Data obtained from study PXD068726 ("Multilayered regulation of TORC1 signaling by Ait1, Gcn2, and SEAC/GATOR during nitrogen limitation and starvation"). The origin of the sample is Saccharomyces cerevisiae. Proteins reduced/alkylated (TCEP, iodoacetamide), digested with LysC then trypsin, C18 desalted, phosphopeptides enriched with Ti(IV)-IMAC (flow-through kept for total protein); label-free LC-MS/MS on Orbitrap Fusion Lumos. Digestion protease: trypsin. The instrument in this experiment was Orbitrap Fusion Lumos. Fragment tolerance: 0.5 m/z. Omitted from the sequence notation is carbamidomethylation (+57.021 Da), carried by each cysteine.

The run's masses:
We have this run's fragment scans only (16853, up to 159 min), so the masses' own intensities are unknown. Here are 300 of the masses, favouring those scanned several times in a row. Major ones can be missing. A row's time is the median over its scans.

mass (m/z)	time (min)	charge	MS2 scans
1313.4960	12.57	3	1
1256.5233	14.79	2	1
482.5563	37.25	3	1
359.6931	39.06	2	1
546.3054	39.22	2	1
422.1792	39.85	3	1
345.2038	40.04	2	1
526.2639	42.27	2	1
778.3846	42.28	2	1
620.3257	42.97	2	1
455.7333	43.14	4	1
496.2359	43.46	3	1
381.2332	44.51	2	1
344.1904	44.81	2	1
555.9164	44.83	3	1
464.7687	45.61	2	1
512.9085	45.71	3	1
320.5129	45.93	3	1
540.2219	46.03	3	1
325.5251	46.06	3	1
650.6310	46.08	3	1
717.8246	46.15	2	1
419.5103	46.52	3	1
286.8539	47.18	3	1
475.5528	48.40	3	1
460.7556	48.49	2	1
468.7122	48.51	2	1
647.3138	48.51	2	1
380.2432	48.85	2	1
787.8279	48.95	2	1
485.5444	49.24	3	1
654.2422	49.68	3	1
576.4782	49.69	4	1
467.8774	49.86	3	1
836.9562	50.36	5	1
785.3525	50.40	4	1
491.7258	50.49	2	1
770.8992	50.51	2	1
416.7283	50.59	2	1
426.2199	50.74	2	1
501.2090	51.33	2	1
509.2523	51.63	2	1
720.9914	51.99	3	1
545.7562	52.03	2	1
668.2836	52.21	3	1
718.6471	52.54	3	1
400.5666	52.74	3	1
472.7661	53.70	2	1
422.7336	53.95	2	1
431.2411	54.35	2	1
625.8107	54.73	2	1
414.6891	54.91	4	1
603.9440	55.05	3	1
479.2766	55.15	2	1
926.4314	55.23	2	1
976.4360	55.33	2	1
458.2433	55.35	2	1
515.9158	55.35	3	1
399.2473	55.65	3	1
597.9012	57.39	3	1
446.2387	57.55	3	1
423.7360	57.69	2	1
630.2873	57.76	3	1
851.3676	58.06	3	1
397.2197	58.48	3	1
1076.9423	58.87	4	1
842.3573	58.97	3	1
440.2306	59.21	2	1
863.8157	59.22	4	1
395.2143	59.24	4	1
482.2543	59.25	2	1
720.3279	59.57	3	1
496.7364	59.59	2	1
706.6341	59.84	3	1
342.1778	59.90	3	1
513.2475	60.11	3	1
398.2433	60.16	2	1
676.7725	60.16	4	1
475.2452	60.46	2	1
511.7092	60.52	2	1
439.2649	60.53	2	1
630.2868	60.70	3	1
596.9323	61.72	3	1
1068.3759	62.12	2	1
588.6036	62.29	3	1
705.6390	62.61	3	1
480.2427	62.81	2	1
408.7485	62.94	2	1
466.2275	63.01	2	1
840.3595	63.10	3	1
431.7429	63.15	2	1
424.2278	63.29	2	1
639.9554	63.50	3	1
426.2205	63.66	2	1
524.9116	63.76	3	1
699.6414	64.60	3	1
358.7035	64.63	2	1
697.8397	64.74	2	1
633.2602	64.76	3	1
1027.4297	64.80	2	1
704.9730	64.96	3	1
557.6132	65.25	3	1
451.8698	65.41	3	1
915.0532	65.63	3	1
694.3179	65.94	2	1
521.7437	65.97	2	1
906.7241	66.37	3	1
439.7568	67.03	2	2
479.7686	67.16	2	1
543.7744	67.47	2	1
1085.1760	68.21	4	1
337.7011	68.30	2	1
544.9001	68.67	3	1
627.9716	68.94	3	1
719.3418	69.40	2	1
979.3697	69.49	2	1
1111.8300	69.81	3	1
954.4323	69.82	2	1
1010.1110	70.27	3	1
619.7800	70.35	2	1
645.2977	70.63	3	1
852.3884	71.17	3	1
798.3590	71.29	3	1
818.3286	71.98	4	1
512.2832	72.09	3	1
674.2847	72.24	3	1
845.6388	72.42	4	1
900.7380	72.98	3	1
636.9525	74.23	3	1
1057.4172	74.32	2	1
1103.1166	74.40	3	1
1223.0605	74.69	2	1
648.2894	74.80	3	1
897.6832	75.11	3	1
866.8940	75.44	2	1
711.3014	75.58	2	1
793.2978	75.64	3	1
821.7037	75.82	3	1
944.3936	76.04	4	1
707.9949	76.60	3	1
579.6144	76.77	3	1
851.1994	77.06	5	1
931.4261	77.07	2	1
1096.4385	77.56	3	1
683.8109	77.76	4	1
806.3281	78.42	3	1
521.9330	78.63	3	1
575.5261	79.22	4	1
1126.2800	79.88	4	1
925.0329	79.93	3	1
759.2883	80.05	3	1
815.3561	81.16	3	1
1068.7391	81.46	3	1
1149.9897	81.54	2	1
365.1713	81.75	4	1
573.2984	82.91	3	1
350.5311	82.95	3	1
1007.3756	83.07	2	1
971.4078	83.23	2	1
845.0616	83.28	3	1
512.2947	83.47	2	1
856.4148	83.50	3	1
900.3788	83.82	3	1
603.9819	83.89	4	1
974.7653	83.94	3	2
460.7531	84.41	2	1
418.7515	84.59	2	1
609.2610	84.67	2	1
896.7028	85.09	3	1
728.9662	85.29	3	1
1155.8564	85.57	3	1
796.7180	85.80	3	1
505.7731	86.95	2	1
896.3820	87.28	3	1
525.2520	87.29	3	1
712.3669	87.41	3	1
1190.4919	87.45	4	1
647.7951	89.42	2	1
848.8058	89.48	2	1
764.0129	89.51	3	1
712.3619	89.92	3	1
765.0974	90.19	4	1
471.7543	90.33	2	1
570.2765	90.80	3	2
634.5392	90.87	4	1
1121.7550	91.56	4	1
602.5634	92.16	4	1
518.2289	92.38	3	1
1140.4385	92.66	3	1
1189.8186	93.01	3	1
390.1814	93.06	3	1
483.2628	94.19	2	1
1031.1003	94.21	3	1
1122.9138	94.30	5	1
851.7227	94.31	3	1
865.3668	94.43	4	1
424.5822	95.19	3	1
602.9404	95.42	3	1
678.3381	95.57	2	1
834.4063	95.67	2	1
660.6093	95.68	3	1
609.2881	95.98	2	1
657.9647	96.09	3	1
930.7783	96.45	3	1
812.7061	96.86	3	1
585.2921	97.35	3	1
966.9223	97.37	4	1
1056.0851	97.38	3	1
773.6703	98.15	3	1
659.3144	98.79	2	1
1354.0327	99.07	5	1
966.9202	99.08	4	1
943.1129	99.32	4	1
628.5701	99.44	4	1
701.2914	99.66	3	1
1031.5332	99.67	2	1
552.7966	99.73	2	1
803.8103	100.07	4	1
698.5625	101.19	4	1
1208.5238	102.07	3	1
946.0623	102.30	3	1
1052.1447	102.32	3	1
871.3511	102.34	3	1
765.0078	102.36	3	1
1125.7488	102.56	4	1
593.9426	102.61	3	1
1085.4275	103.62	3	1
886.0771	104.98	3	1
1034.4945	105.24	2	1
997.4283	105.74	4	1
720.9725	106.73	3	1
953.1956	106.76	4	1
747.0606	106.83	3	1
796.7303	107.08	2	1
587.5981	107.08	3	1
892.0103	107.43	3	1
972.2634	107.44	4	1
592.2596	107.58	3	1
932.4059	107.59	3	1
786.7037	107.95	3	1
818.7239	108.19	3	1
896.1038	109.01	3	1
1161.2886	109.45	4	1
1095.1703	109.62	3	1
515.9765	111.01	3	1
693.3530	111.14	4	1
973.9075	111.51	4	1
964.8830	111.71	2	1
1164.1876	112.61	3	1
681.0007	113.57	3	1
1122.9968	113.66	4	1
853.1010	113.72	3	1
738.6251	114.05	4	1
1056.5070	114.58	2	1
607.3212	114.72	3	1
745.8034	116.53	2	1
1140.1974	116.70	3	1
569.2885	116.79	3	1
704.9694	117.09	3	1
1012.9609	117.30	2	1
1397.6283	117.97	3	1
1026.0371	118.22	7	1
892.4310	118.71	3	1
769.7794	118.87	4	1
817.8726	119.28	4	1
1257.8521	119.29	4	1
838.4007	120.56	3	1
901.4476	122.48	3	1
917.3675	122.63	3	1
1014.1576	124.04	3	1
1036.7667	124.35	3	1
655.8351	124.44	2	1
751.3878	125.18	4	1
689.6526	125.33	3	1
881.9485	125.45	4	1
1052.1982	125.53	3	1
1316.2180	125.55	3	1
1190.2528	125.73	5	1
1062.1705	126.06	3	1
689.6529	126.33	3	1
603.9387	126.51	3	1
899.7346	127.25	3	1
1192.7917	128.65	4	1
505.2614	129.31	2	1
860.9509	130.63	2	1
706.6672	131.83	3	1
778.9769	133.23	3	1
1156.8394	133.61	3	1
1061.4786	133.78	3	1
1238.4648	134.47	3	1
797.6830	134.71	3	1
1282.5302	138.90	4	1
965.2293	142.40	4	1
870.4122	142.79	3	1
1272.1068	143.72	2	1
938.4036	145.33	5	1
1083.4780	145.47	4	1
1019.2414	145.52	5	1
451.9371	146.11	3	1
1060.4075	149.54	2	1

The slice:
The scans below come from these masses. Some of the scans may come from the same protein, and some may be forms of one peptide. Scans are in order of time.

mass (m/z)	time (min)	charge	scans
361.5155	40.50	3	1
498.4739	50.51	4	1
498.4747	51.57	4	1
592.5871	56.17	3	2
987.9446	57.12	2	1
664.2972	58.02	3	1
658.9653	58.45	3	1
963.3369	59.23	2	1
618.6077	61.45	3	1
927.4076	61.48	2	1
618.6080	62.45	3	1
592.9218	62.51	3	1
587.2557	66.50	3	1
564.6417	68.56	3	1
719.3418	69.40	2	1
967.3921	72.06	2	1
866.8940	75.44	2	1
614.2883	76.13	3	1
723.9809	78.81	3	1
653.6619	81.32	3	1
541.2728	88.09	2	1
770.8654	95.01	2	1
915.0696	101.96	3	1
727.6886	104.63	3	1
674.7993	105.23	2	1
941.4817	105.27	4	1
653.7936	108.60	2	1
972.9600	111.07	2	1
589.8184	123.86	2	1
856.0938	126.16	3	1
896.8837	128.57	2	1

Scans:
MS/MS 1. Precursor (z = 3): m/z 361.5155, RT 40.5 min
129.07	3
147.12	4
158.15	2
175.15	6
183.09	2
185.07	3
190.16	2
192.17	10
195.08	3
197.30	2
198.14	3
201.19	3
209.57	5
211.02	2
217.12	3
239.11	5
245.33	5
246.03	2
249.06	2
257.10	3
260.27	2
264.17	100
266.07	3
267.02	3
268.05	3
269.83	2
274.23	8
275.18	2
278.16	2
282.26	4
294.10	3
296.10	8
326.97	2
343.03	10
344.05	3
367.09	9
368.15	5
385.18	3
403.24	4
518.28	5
Sequence: not identified

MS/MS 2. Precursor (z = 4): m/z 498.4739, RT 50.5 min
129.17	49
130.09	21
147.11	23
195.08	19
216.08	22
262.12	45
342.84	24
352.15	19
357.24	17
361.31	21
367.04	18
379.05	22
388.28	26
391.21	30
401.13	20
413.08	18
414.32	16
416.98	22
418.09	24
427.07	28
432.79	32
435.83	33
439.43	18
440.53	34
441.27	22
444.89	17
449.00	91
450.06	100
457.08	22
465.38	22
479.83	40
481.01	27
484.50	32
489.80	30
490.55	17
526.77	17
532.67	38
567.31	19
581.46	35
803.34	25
Sequence: SKTS(ph)AQM(ox)PPPHENIDDK
Reliability: 55%
Other candidates: SKT(ph)SAQM(ox)PPPHENIDDK 35%; S(ph)KTSAQM(ox)PPPHENIDDK 5%
Positional isomers that this scan does not fully resolve.
From: Ammonium transporter MEP2 (MEP2, P41948)
Labelled peaks for the leading candidate:
y1 147.11
y2 262.12
y7++ 435.83
y8++ 484.50
y9++ 532.67
y10++ 581.46
y12+++ 479.83
b2 216.08
y1-H2O 129.17
b7-H3PO4++ or y6++ 367.04

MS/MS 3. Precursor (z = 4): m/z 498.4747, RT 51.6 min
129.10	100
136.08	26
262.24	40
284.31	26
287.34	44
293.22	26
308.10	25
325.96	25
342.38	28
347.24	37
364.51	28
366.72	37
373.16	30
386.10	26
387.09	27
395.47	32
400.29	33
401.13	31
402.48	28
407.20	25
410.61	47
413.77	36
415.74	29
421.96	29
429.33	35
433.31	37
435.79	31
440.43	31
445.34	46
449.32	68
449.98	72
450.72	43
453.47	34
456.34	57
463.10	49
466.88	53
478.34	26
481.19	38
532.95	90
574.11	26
Sequence: S(ph)KTSAQM(ox)PPPHENIDDK
Reliability: 45%
Other candidates: SKTS(ph)AQM(ox)PPPHENIDDK 35%; SKT(ph)SAQM(ox)PPPHENIDDK 20%
Positional isomers that this scan does not fully resolve.
From: Ammonium transporter MEP2 (MEP2, P41948)
Labelled peaks for the leading candidate:
y2 262.24
y9++ 532.95
b6++ 342.38
y1-H2O 129.10
b4-H3PO4 386.10
b6-H3PO4++ 293.22

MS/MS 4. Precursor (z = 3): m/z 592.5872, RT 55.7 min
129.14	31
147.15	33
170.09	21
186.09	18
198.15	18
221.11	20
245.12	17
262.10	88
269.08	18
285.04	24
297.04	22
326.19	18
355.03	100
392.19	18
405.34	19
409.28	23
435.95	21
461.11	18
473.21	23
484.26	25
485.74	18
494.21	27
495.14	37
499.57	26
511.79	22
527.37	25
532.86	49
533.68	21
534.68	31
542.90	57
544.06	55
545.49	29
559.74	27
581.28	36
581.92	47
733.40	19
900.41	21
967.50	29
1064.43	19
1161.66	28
Sequence: TS(ph)AQM(ox)PPPHENIDDK
Reliability: 75%
Other candidates: T(ph)SAQM(ox)PPPHENIDDK 25%
Positional isomers that this scan does not fully resolve.
From: Ammonium transporter MEP2 (MEP2, P41948)
Labelled peaks for the leading candidate:
y1 147.15
y2 262.10
y6 733.40
y7++ 435.95
y8 967.50
y8++ 484.26
y9 1064.43
y9++ 532.86
y10 1161.66
y10++ 581.28
b2 269.08
b7++ 405.34
y1-H2O 129.14
y2-NH3 245.12
b9-H3PO4++ or y4-NH3 473.21

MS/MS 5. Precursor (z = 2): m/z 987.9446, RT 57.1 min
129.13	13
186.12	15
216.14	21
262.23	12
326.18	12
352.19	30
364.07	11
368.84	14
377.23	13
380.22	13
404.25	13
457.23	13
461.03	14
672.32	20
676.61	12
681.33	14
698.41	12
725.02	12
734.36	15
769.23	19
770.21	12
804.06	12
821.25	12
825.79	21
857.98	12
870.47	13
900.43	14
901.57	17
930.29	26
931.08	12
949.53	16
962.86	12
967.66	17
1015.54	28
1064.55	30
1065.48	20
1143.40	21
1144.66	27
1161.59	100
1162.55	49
Sequence: SKTS(ph)AQMPPPHENIDDK
Reliability: 50%
Other candidates: SKT(ph)SAQMPPPHENIDDK 35%; S(ph)KTSAQMPPPHENIDDK 10%
Positional isomers that this scan does not fully resolve.
From: Ammonium transporter MEP2 (MEP2, P41948)
Labelled peaks for the leading candidate:
y2 262.23
y3 377.23
y7 870.47
y9 1064.55
y10 1161.59
b2 216.14
y1-H2O 129.13
b5-H3PO4 457.23
b11-H3PO4 or y10-NH3 1144.66
y9 isotope 1065.48
y10 isotope 1162.55

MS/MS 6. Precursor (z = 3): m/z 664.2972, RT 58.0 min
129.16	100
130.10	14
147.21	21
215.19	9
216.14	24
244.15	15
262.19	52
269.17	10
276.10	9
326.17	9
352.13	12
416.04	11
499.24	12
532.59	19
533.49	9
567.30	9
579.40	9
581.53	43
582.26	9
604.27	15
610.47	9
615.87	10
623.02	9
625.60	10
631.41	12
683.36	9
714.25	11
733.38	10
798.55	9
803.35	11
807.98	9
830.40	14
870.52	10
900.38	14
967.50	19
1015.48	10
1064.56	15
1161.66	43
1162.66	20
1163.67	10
Sequence: SKT(ph)SAQM(ox)PPPHENIDDK
Reliability: 50%
Other candidates: SKTS(ph)AQM(ox)PPPHENIDDK 45%
Positional isomers that this scan does not fully resolve.
From: Ammonium transporter MEP2 (MEP2, P41948)
Labelled peaks for the leading candidate:
y1 147.21
y2 262.19
y5 604.27
y6 733.38
y7 870.52
y8 967.50
y9 1064.56
y10 1161.66
y10++ 581.53
b2 216.14
b6 683.36
b7 830.40
b14++ 807.98
b16+++ 615.87
y1-H2O 129.16
y2-H2O 244.15
y14+++ or y9++ 532.59
y10 isotope 1162.66

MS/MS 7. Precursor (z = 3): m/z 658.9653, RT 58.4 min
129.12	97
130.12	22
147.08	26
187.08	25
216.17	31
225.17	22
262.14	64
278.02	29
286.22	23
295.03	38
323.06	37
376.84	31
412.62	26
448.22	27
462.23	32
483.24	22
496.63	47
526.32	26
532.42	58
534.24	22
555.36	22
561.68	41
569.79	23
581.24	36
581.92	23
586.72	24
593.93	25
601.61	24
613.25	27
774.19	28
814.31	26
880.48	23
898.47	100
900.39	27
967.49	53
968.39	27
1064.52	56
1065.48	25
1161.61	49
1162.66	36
Sequence: SKT(ph)SAQMPPPHENIDDK
Reliability: 50%
Other candidates: SKTS(ph)AQMPPPHENIDDK 45%; S(ph)KTSAQMPPPHENIDDK 5%
Positional isomers that this scan does not fully resolve.
From: Ammonium transporter MEP2 (MEP2, P41948)
Labelled peaks for the leading candidate:
y1 147.08
y2 262.14
y8 967.49
y9 1064.52
y10 1161.61
y10++ 581.24
y15++ 880.48
b2 216.17
b5 555.36
b5++ 278.02
b7 814.31
y1-H2O 129.12
b11-NH3++ or b11-H2O++ 613.25
y8 isotope 968.39
y9 isotope 1065.48
y10 isotope 1162.66

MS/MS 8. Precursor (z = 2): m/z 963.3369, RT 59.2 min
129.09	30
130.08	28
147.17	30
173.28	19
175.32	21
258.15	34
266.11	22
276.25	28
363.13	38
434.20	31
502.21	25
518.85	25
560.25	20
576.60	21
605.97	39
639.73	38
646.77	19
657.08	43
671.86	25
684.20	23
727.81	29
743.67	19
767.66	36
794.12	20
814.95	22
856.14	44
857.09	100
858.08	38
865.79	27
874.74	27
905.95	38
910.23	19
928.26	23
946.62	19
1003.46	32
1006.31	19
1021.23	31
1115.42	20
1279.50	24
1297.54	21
Sequence: QFEDHQS(ph)S(ph)EEDASEK
Reliability: 98%
From: Nucleoporin NUP159 (NUP159, P40477)
Labelled peaks:
y1 147.17
y3 363.13
y4 434.20
b5 657.08
b8++ 560.25
y1-H2O 129.09
b2-H2O 258.15
b4-H2O 502.21
b8-H3PO4 1021.23
b10-H3PO4 1279.50
y2 or b2 276.25

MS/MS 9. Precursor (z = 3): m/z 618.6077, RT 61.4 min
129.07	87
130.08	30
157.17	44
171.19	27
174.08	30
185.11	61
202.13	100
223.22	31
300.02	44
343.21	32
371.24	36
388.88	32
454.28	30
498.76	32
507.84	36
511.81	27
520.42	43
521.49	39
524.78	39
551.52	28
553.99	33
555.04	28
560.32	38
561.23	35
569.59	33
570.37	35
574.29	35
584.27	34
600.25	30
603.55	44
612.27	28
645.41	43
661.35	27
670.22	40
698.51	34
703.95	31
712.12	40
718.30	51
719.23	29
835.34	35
Sequence: NST(ph)PSDASSTKNTDHIV
Reliability: 45%
Other candidates: NSTPS(ph)DASSTKNTDHIV 20%; NSTPSDASS(ph)TKNTDHIV 10%; NSTPSDASST(ph)KNTDHIV 10%; other 15%
Positional isomers that this scan does not fully resolve.
From: Ammonium transporter MEP2 (MEP2, P41948)
Labelled peaks for the leading candidate:
y5 584.27
y6 698.51
y9++ 507.84
y10++ 551.52
b2 202.13
a2 174.08

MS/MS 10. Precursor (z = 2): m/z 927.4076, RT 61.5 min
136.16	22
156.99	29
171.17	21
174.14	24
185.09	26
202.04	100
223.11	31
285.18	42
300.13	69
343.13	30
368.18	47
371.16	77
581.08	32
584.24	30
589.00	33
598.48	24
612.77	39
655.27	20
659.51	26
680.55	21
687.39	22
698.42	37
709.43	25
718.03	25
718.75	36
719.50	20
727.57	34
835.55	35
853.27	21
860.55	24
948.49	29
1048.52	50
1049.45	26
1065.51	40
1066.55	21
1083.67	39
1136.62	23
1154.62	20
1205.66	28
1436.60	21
Sequence: NSTPSDASS(ph)TKNTDHIV
Reliability: 35%
Other candidates: NSTPSDASST(ph)KNTDHIV 15%; NST(ph)PSDASSTKNTDHIV 15%; NSTPSDAS(ph)STKNTDHIV 10%; other 25%
Positional isomers that this scan does not fully resolve.
From: Ammonium transporter MEP2 (MEP2, P41948), if the peptide is right
Labelled peaks for the leading candidate:
y3 368.18
y6 698.42
b2 202.04
y10-H3PO4 1083.67
y11-H3PO4 1154.62
y13-H2O 1436.60
b2-NH3 185.09
b3-H2O 285.18
b7-H2O 655.27
a2 174.14
y5 or b6-H2O 584.24
y14-H3PO4++ or y13++ 727.57

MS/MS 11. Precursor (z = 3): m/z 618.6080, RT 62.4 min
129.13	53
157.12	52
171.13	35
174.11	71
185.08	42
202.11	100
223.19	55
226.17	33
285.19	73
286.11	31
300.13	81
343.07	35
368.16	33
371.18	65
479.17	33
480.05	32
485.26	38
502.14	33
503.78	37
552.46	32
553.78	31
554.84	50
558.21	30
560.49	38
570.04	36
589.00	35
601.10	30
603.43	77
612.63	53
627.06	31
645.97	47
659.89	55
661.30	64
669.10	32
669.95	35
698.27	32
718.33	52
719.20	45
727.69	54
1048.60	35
Sequence: NSTPSDASS(ph)TKNTDHIV
Reliability: 25%
Other candidates: NSTPSDAS(ph)STKNTDHIV 25%; NSTPSDASST(ph)KNTDHIV 25%; other 25%
Positional isomers that this scan does not fully resolve.
From: Ammonium transporter MEP2 (MEP2, P41948), if the peptide is right
Labelled peaks for the leading candidate:
y3 368.16
y6 698.27
y11++ 627.06
b2 202.11
a2 174.11
y13++ or y14-H3PO4++ 727.69
precursor-H2O+++ 612.63

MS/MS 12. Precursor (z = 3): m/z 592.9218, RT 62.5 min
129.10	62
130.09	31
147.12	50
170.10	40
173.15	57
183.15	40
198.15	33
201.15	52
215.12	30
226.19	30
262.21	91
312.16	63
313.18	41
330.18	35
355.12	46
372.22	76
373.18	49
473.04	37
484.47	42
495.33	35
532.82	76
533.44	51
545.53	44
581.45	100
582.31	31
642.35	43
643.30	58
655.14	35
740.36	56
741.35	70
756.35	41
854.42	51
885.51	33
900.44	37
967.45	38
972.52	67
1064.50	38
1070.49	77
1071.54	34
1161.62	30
Sequence: TS(ph)AQM(ox)PPPHENIDDK isolated at M+1
Reliability: 60%
Other candidates: T(ph)SAQM(ox)PPPHENIDDK isolated at M+1 35%
Positional isomers that this scan does not fully resolve.
From: Ammonium transporter MEP2 (MEP2, P41948)
Labelled peaks for the leading candidate:
y1 147.12
y2 262.21
y8 967.45
y8++ 484.47
y9 1064.50
y9++ 532.82
y10 1161.62
y10++ 581.45
y11++ 655.14
y1-H2O 129.10
a3 312.16

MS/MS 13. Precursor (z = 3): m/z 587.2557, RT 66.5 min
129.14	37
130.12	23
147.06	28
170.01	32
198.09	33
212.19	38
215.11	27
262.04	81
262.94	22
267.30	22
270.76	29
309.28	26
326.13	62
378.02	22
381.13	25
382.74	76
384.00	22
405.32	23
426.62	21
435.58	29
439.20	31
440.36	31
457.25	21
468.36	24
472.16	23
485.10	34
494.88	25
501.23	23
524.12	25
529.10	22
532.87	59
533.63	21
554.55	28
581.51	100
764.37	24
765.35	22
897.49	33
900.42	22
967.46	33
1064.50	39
Sequence: TS(ph)AQMPPPHENIDDK
Reliability: 60%
Other candidates: T(ph)SAQMPPPHENIDDK 40%
Positional isomers that this scan does not fully resolve.
From: Ammonium transporter MEP2 (MEP2, P41948)
Labelled peaks for the leading candidate:
y1 147.06
y2 262.04
y7++ 435.58
y8 967.46
y9 1064.50
y9++ 532.87
y1-H2O 129.14
y4-H2O 472.16
y7-H2O++ 426.62
b5-H3PO4 501.23
b4 or y12-H2O+++ 468.36
precursor-H3PO4+++ 554.55

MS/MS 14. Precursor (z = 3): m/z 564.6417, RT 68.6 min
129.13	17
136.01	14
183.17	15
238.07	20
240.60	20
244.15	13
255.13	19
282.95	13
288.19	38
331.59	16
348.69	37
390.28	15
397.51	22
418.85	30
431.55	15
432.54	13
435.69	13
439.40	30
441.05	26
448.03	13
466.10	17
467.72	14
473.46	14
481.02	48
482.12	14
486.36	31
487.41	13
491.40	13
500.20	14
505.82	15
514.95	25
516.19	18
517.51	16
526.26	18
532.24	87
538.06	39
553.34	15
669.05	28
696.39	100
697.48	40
Sequence: RRSVTNTT(ph)PLLTPR
Reliability: 55%
Other candidates: RRS(ph)VTNTTPLLTPR 20%; RRSVTNT(ph)TPLLTPR 10%; RRSVT(ph)NTTPLLTPR 5%
Positional isomers that this scan does not fully resolve.
From: Target of rapamycin complex 2 subunit TSC11 (TSC11, P40061)
Labelled peaks for the leading candidate:
y4 486.36
y6 696.39
y7++ 439.40
y2-NH3 255.13
y7-H3PO4++ 390.28
a1 129.13
precursor-H3PO4+++ 532.24
y4 isotope 487.41
y6 isotope 697.48

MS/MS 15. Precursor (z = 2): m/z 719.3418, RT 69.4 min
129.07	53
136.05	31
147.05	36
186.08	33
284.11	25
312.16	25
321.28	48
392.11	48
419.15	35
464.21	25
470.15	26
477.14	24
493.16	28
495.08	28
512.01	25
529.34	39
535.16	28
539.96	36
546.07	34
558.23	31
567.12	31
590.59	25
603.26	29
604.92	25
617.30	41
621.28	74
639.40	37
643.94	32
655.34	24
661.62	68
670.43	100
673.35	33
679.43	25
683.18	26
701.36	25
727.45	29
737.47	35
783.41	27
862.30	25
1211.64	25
Sequence: KGS(ph)SASLSTFASSK
Reliability: 55%
Other candidates: KGSS(ph)ASLSTFASSK 30%; KGSSAS(ph)LSTFASSK 10%
Positional isomers that this scan does not fully resolve.
From: Protein GDS1 (GDS1, P41913)
Labelled peaks for the leading candidate:
y1 147.05
y3 321.28
y4 392.11
y7 727.45
y9++ 464.21
y13++ 655.34
b2 186.08
y1-H2O 129.07
y13-H3PO4 1211.64
b5-H2O 493.16
a7 683.18
precursor-H3PO4++ 670.43

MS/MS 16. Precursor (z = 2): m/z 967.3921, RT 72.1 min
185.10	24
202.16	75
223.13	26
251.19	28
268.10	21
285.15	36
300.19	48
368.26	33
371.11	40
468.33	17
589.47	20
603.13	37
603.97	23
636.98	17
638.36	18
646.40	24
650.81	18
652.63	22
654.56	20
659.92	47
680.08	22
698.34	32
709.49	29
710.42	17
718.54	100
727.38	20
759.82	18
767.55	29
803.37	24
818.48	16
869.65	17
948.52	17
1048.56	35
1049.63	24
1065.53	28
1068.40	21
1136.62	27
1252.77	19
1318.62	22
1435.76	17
Sequence: NST(ph)PSDASS(ph)TKNTDHIV
Reliability: 25%
Other candidates: NST(ph)PSDAS(ph)STKNTDHIV 15%; NST(ph)PSDASST(ph)KNTDHIV 15%; NST(ph)PS(ph)DASSTKNTDHIV 10%; other 35%
Positional isomers that this scan does not fully resolve.
From: Ammonium transporter MEP2 (MEP2, P41948), if the peptide is right
Labelled peaks for the leading candidate:
y3 368.26
y6 698.34
y11 1252.77
b2 202.16
y14-H3PO4++ 727.38
y14-H2O++ 767.55
b2-NH3 185.10
b3-H3PO4 285.15
b15-H3PO4++ 803.37

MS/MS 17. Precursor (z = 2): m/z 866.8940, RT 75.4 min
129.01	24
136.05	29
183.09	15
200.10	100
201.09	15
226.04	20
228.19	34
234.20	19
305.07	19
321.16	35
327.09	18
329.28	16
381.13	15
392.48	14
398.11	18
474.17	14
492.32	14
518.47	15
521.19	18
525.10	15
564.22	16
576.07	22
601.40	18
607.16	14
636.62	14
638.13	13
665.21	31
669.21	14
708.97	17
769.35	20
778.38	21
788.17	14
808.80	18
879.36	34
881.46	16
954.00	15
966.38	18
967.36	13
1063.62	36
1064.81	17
Sequence: NITSSS(ph)PSTITNESSK
Reliability: 55%
Other candidates: NITS(ph)SSPSTITNESSK 30%; NITSS(ph)SPSTITNESSK 10%
Positional isomers that this scan does not fully resolve.
From: Target of rapamycin complex 2 subunit TSC11 (TSC11, P40061)
Labelled peaks for the leading candidate:
y2 234.20
y3 321.16
y5 564.22
y6 665.21
y7 778.38
y8 879.36
y9 966.38
y10 1063.62
b2 228.19
b3 329.28
y1-H2O 129.01
b4-H2O 398.11
b7-H3PO4 669.21
a2 200.10
y9 isotope 967.36
y10 isotope 1064.81

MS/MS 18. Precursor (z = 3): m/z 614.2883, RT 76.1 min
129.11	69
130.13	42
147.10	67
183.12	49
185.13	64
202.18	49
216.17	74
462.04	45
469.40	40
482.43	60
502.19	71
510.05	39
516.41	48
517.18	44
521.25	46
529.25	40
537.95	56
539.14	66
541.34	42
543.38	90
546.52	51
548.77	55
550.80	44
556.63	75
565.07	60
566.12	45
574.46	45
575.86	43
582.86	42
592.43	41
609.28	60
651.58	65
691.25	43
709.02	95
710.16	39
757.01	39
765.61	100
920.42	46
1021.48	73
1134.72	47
Sequence: SNS(ph)GPIAITDNAETDKK
Reliability: 40%
Other candidates: SNSGPIAIT(ph)DNAETDKK 30%; S(ph)NSGPIAITDNAETDKK 10%; SNSGPIAITDNAET(ph)DKK 5%
Positional isomers that this scan does not fully resolve.
From: High-affinity potassium transport protein (TRK1, P12685)
Labelled peaks for the leading candidate:
y1 147.10
y6 691.25
y8 920.42
y9 1021.48
b2 202.18
b11++ 575.86
y1-H2O 129.11
b7-H3PO4 609.28

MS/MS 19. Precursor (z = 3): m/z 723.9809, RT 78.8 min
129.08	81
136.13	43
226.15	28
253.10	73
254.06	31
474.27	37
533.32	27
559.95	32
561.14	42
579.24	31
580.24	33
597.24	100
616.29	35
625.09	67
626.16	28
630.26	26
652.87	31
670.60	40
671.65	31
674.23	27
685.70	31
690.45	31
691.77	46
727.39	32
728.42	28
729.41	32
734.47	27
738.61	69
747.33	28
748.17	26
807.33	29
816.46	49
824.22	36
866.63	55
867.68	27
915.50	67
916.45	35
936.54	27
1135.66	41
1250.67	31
Sequence: DHNDDPKDGYVS(ph)GSEISVR
Reliability: 95%
From: Nucleoporin NUP159 (NUP159, P40477)
Labelled peaks:
y4 474.27
y6 690.45
y7 747.33
y18+++ 685.70
b2 253.10
b5 597.24
b10++ 579.24
y8-H3PO4 816.46
y14-H3PO4++ or y13++ 738.61
imm. Y 136.13

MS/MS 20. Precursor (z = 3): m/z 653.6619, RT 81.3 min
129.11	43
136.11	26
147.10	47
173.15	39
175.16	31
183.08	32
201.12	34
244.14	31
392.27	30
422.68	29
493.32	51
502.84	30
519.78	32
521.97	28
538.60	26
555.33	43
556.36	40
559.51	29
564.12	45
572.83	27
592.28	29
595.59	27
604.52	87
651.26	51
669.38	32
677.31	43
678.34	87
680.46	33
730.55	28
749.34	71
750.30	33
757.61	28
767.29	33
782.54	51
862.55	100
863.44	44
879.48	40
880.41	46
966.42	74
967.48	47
Sequence: RALS(ph)TASLISSNGQTSASK
Reliability: 65%
Other candidates: RALST(ph)ASLISSNGQTSASK 35%
Positional isomers that this scan does not fully resolve.
From: Protein ROD1 (ROD1, Q02805)
Labelled peaks for the leading candidate:
y1 147.10
y4 392.27
y5 493.32
y7 678.34
y9 879.48
y10 966.42
b7 767.29
b8 880.41
b7-H3PO4 669.38
b7-H2O 749.34
b8-H3PO4 782.54
a1 or y1-H2O 129.11
b5-NH3 or b12-H3PO4++ 592.28
b7-H2O isotope 750.30
y10 isotope 967.48

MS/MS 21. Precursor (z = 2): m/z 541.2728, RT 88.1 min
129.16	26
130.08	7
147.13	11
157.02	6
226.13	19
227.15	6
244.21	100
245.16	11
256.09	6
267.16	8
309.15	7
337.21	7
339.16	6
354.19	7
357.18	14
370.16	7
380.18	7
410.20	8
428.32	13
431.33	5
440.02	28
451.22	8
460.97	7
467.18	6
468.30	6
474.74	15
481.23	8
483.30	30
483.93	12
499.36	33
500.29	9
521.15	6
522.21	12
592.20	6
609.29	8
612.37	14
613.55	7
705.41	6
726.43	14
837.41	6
Sequence: SS(ph)TNLAALPK
Reliability: 55%
Other candidates: S(ph)STNLAALPK 40%
Positional isomers that this scan does not fully resolve.
From: Protein ROD1 (ROD1, Q02805)
Labelled peaks for the leading candidate:
y1 147.13
y2 244.21
y3 357.18
y4 428.32
y5 499.36
y6 612.37
y7 726.43
y1-H2O 129.16
y2-H2O 226.13
y4-H2O 410.20
b2-H3PO4 157.02
b9-H3PO4 837.41
y5 isotope 500.29
y6 isotope 613.55

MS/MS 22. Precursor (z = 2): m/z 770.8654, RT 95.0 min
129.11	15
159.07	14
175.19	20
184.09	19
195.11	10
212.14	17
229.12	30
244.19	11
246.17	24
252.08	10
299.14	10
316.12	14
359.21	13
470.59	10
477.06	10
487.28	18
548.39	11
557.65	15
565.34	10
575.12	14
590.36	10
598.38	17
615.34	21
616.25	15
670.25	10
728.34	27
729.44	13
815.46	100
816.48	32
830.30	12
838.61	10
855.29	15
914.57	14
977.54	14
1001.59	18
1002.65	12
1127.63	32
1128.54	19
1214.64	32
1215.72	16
Sequence: NNSGS(ph)SVSLQQLAR
Reliability: 90%
Other candidates: NNSGSS(ph)VSLQQLAR 5%
Positional isomers that this scan does not fully resolve.
From: Protein ROD1 (ROD1, Q02805)
Labelled peaks for the leading candidate:
y1 175.19
y2 246.17
y3 359.21
y4 487.28
y5 615.34
y6 728.34
y7 815.46
y8 914.57
y9 1001.59
b2 229.12
b3 316.12
y5-NH3 598.38
y11-H3PO4 1127.63
y12-H3PO4 1214.64
b2-NH3 212.14
b3-NH3 299.14
y6 isotope 729.44
y7 isotope 816.48
y9 isotope 1002.65
y11-H3PO4 isotope 1128.54
y12-H3PO4 isotope 1215.72

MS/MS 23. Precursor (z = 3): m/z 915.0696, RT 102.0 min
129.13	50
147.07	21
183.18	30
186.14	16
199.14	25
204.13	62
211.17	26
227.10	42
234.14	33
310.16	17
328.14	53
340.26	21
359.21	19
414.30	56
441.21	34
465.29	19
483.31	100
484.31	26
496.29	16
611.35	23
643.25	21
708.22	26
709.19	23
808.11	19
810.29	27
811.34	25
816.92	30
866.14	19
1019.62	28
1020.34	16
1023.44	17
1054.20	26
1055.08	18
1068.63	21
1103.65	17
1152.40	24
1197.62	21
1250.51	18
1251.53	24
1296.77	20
Sequence: LPETPS(ph)DEDGEVVEEEAQKS(ph)PIGK
Reliability: 80%
Other candidates: LPET(ph)PSDEDGEVVEEEAQKS(ph)PIGK 15%
Positional isomers that this scan does not fully resolve.
From: Nucleoporin NUP159 (NUP159, P40477)
Labelled peaks for the leading candidate:
y1 147.07
y2 204.13
y4 414.30
y19++ 1103.65
b2 211.17
b3 340.26
b4 441.21
y1-H2O 129.13
y2-H2O 186.14
y5-H3PO4 483.31
y6-H3PO4 611.35
y10-H3PO4 1068.63
y11-H3PO4 1197.62
y12-H3PO4 1296.77
b10-H3PO4 1023.44
b12-H3PO4 1251.53
a2 183.18
y18++ or y9-NH3 1020.34
b11-H3PO4 or y20++ 1152.40
b11 or b23-H3PO4++ 1250.51
y5-H3PO4 isotope 484.31

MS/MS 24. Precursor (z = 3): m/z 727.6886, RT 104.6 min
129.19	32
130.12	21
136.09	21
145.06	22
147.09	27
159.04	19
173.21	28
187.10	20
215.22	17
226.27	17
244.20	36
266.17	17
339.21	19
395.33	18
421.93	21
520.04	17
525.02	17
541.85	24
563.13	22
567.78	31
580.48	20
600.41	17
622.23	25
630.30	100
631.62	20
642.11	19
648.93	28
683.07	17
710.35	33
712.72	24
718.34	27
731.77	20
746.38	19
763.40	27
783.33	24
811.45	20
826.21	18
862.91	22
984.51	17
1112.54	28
Sequence: no reliable match

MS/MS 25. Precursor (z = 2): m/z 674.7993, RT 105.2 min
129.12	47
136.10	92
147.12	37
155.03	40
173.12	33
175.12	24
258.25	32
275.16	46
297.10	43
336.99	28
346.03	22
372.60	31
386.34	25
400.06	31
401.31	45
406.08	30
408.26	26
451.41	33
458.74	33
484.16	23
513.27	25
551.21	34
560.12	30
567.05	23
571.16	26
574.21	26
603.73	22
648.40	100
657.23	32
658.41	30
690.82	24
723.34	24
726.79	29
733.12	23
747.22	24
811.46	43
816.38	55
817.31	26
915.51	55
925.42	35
Sequence: DGYVS(ph)GSEISVR
Reliability: 95%
From: Nucleoporin NUP159 (NUP159, P40477)
Labelled peaks:
y1 175.12
y6++ 346.03
y7 747.22
b2 173.12
y8-H3PO4 816.38
y9-H3PO4 915.51
b2-H2O 155.03
b7-H3PO4 648.40
a5 574.21
imm. Y 136.10
y8-H3PO4 isotope 817.31

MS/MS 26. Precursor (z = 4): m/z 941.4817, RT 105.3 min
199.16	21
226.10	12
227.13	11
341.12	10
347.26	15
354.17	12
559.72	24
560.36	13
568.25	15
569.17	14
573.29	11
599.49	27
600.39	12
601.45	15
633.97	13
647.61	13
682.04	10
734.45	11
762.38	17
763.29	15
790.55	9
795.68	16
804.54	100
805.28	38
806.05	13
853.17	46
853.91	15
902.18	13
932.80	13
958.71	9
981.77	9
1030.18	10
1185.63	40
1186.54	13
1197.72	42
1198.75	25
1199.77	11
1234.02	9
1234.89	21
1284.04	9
Sequence: RAGAAPRPSAISSASSGT(ph)PPPPEEDVPENNGILISIK
Reliability: 50%
Other candidates: RAGAAPRPSAISSAS(ph)SGTPPPPEEDVPENNGILISIK 15%; RAGAAPRPSAISSASS(ph)GTPPPPEEDVPENNGILISIK 10%; RAGAAPRPSAISS(ph)ASSGTPPPPEEDVPENNGILISIK 5%; other 20%
Positional isomers that this scan does not fully resolve.
From: Coatomer subunit delta (RET2, P43621)
Labelled peaks for the leading candidate:
y3 347.26
y5 573.29
y11 1197.72
y11++ 599.49
y17++ 932.80
b7++ 341.12
b12++ 568.25
b14++ 647.61
b16++ 734.45
b19++ 902.18
b25++ 1234.02
b26++ 1284.04
b18-H3PO4++ 804.54
b26-H3PO4++ 1234.89
b21-H3PO4+++ or b20+++ 633.97
b19-H3PO4++ or b18++ 853.17
y11 isotope 1198.75

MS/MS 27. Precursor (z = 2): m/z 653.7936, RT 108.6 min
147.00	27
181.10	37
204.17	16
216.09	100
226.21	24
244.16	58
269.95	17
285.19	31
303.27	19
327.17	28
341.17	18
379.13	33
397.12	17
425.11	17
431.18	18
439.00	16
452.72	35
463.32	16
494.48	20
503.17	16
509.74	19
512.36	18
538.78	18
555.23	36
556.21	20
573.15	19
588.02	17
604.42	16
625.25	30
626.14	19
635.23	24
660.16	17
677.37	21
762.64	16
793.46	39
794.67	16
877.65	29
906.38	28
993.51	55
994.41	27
Sequence: SQSLS(ph)VLST(ph)PK
Reliability: 90%
From: Protein GDS1 (GDS1, P41913)
Labelled peaks:
y1 147.00
y2 244.16
y3 425.11
y4 512.36
y5 625.25
b2 216.09
b3 303.27
y2-H2O 226.21
y3-H3PO4 327.17
y7-H3PO4 793.46
y8-H3PO4 906.38
y9-H3PO4 993.51
b3-H2O 285.19
y9-H3PO4 isotope 994.41

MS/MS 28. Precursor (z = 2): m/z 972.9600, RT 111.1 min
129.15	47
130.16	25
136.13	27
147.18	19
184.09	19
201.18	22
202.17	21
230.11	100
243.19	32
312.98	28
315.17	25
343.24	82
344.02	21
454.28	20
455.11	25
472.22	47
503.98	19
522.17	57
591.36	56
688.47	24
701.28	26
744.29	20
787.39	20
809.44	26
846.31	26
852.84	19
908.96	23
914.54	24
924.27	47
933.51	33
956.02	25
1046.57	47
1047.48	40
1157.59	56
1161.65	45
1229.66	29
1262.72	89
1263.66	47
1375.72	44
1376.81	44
Sequence: NDLELTDLSRVPS(ph)YDK
Reliability: 95%
From: Protein ROD1 (ROD1, Q02805)
Labelled peaks:
y1 147.18
b2 230.11
b3 343.24
b4 472.22
b8 914.54
b10 1157.59
y1-H2O 129.15
y5-H3PO4 591.36
y7-H3PO4 846.31
y8-H3PO4 933.51
y9-H3PO4 1046.57
y10-H3PO4 1161.65
y11-H3PO4 1262.72
y12-H3PO4 1375.72
y12-H3PO4++ 688.47
y14-H3PO4++ 809.44
b4-H2O 454.28
b4-NH3 455.11
a3 315.17
precursor-H3PO4++ 924.27
imm. Y 136.13
y11-H3PO4 isotope 1263.66
y12-H3PO4 isotope 1376.81

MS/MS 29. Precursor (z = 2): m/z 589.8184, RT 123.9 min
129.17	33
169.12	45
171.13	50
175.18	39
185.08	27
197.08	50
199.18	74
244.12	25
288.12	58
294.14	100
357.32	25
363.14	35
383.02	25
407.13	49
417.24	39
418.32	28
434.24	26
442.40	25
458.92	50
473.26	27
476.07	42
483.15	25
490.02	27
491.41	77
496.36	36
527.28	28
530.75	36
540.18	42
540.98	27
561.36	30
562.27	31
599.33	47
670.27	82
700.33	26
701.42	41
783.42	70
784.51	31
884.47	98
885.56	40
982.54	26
Sequence: VPTLAS(ph)LEIR
Reliability: 85%
Other candidates: VPT(ph)LASLEIR 10%
Positional isomers that this scan does not fully resolve.
From: High-affinity potassium transport protein (TRK1, P12685)
Labelled peaks for the leading candidate:
y1 175.18
y2 288.12
y3 417.24
y8 982.54
b2 197.08
y5-H3PO4 599.33
y6-H3PO4 670.27
y7-H3PO4 783.42
y8-H3PO4 884.47
a2 169.12
y7-H3PO4 isotope 784.51
y8-H3PO4 isotope 885.56

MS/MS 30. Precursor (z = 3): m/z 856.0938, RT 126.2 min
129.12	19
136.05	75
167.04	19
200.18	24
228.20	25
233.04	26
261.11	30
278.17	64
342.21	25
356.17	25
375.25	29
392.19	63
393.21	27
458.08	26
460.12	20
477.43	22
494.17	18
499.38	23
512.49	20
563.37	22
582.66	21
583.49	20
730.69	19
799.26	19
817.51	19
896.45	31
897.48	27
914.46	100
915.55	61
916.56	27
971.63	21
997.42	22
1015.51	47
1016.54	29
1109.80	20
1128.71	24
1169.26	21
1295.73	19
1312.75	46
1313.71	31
Sequence: YNNIINAGLNS(ph)PSLTPSFAHLSR
Reliability: 98%
From: Protein ROD1 (ROD1, Q02805)
Labelled peaks:
y3 375.25
y7 817.51
y8 914.46
y9 1015.51
y10 1128.71
y12 1312.75
b2 278.17
b3 392.19
y12-NH3 1295.73
b2-NH3 261.11
y13+++ or y4-H2O 494.17
imm. Y 136.05
y8 isotope 915.55
y9 isotope 1016.54
y12 isotope 1313.71

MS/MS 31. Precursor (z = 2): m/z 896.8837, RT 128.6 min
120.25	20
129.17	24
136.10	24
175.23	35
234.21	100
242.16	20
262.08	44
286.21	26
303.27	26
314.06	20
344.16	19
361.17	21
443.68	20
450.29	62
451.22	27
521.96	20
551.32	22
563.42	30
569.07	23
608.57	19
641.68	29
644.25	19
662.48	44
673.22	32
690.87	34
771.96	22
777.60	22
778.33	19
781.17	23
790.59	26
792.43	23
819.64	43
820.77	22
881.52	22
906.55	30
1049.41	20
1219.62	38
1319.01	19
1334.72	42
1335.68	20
Sequence: NFVDDS(ph)EEDVIFQR
Reliability: 99%
From: Protein ROD1 (ROD1, Q02805)
Labelled peaks:
y1 175.23
y2 303.27
y3 450.29
y4 563.42
y5 662.48
y6 777.60
y7 906.55
b2 262.08
b3 361.17
y2-NH3 286.21
y10-H3PO4 1219.62
y11-H3PO4 1334.72
b3-NH3 344.16
a2 234.21
imm. F 120.25
y11-H3PO4 isotope 1335.68

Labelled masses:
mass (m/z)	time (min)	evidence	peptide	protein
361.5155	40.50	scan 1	unknown	-
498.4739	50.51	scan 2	SKTS(ph)AQM(ox)PPPHENIDDK (site uncertain)	MEP2
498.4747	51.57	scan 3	S(ph)KTSAQM(ox)PPPHENIDDK (site uncertain)	MEP2
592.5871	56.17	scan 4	TS(ph)AQM(ox)PPPHENIDDK (site uncertain)	MEP2
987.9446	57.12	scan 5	SKTS(ph)AQMPPPHENIDDK (site uncertain)	MEP2
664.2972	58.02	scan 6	SKT(ph)SAQM(ox)PPPHENIDDK (site uncertain)	MEP2
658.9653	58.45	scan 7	SKT(ph)SAQMPPPHENIDDK (site uncertain)	MEP2
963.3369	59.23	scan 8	QFEDHQS(ph)S(ph)EEDASEK	NUP159
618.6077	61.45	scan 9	NST(ph)PSDASSTKNTDHIV (site uncertain)	MEP2
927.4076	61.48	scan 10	NSTPSDASS(ph)TKNTDHIV (only a guess)	MEP2, if the peptide is right
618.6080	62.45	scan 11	NSTPSDASS(ph)TKNTDHIV (only a guess)	MEP2, if the peptide is right
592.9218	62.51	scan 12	TS(ph)AQM(ox)PPPHENIDDK isolated at M+1 (site uncertain)	MEP2
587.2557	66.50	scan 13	TS(ph)AQMPPPHENIDDK (site uncertain)	MEP2
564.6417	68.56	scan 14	RRSVTNTT(ph)PLLTPR (site uncertain)	TSC11
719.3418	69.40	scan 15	KGS(ph)SASLSTFASSK (site uncertain)	GDS1
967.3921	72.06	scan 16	NST(ph)PSDASS(ph)TKNTDHIV (only a guess)	MEP2, if the peptide is right
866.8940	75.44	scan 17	NITSSS(ph)PSTITNESSK (site uncertain)	TSC11
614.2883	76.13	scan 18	SNS(ph)GPIAITDNAETDKK (site uncertain)	TRK1
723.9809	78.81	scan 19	DHNDDPKDGYVS(ph)GSEISVR	NUP159
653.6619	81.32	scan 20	RALS(ph)TASLISSNGQTSASK (site uncertain)	ROD1
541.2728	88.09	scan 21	SS(ph)TNLAALPK (site uncertain)	ROD1
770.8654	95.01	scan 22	NNSGS(ph)SVSLQQLAR (site uncertain)	ROD1
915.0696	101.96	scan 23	LPETPS(ph)DEDGEVVEEEAQKS(ph)PIGK (site uncertain)	NUP159
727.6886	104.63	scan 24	unknown	-
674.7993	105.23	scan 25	DGYVS(ph)GSEISVR	NUP159
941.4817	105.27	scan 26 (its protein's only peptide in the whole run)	RAGAAPRPSAISSASSGT(ph)PPPPEEDVPENNGILISIK (site uncertain)	RET2 (rests on one peptide)
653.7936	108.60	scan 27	SQSLS(ph)VLST(ph)PK	GDS1
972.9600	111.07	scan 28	NDLELTDLSRVPS(ph)YDK	ROD1
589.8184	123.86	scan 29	VPTLAS(ph)LEIR (site uncertain)	TRK1
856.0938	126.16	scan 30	YNNIINAGLNS(ph)PSLTPSFAHLSR	ROD1
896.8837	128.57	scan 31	NFVDDS(ph)EEDVIFQR	ROD1

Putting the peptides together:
- Scans 2, 3, 4, 5, 6, 7, 9, 12 and 13: 3 peptides of Ammonium transporter MEP2 (MEP2, P41948). These scans cover residues 457-473 and 483-499 of its 499 residues. Scans 10, 11 and 16 may belong here too.
- Scans 8, 19, 23 and 25: 4 peptides of Nucleoporin NUP159 (NUP159, P40477). These scans cover residues 800-823, 929-947 and 1035-1049 of its 1460 residues.
- Scans 14 and 17: 2 peptides of Target of rapamycin complex 2 subunit TSC11 (TSC11, P40061). These scans cover residues 17-30 and 45-60 of its 1430 residues.
- Scans 15 and 27: 2 peptides of Protein GDS1 (GDS1, P41913). These scans cover residues 355-379 of its 522 residues.
- Scans 18 and 29: 2 peptides of High-affinity potassium transport protein (TRK1, P12685). These scans cover residues 10-19 and 412-428 of its 1235 residues.
- Scans 20, 21, 22, 28, 30 and 31: 6 peptides of Protein ROD1 (ROD1, Q02805). These scans cover residues 123-132, 135-153, 431-444, 592-614, 629-644 and 718-731 of its 837 residues.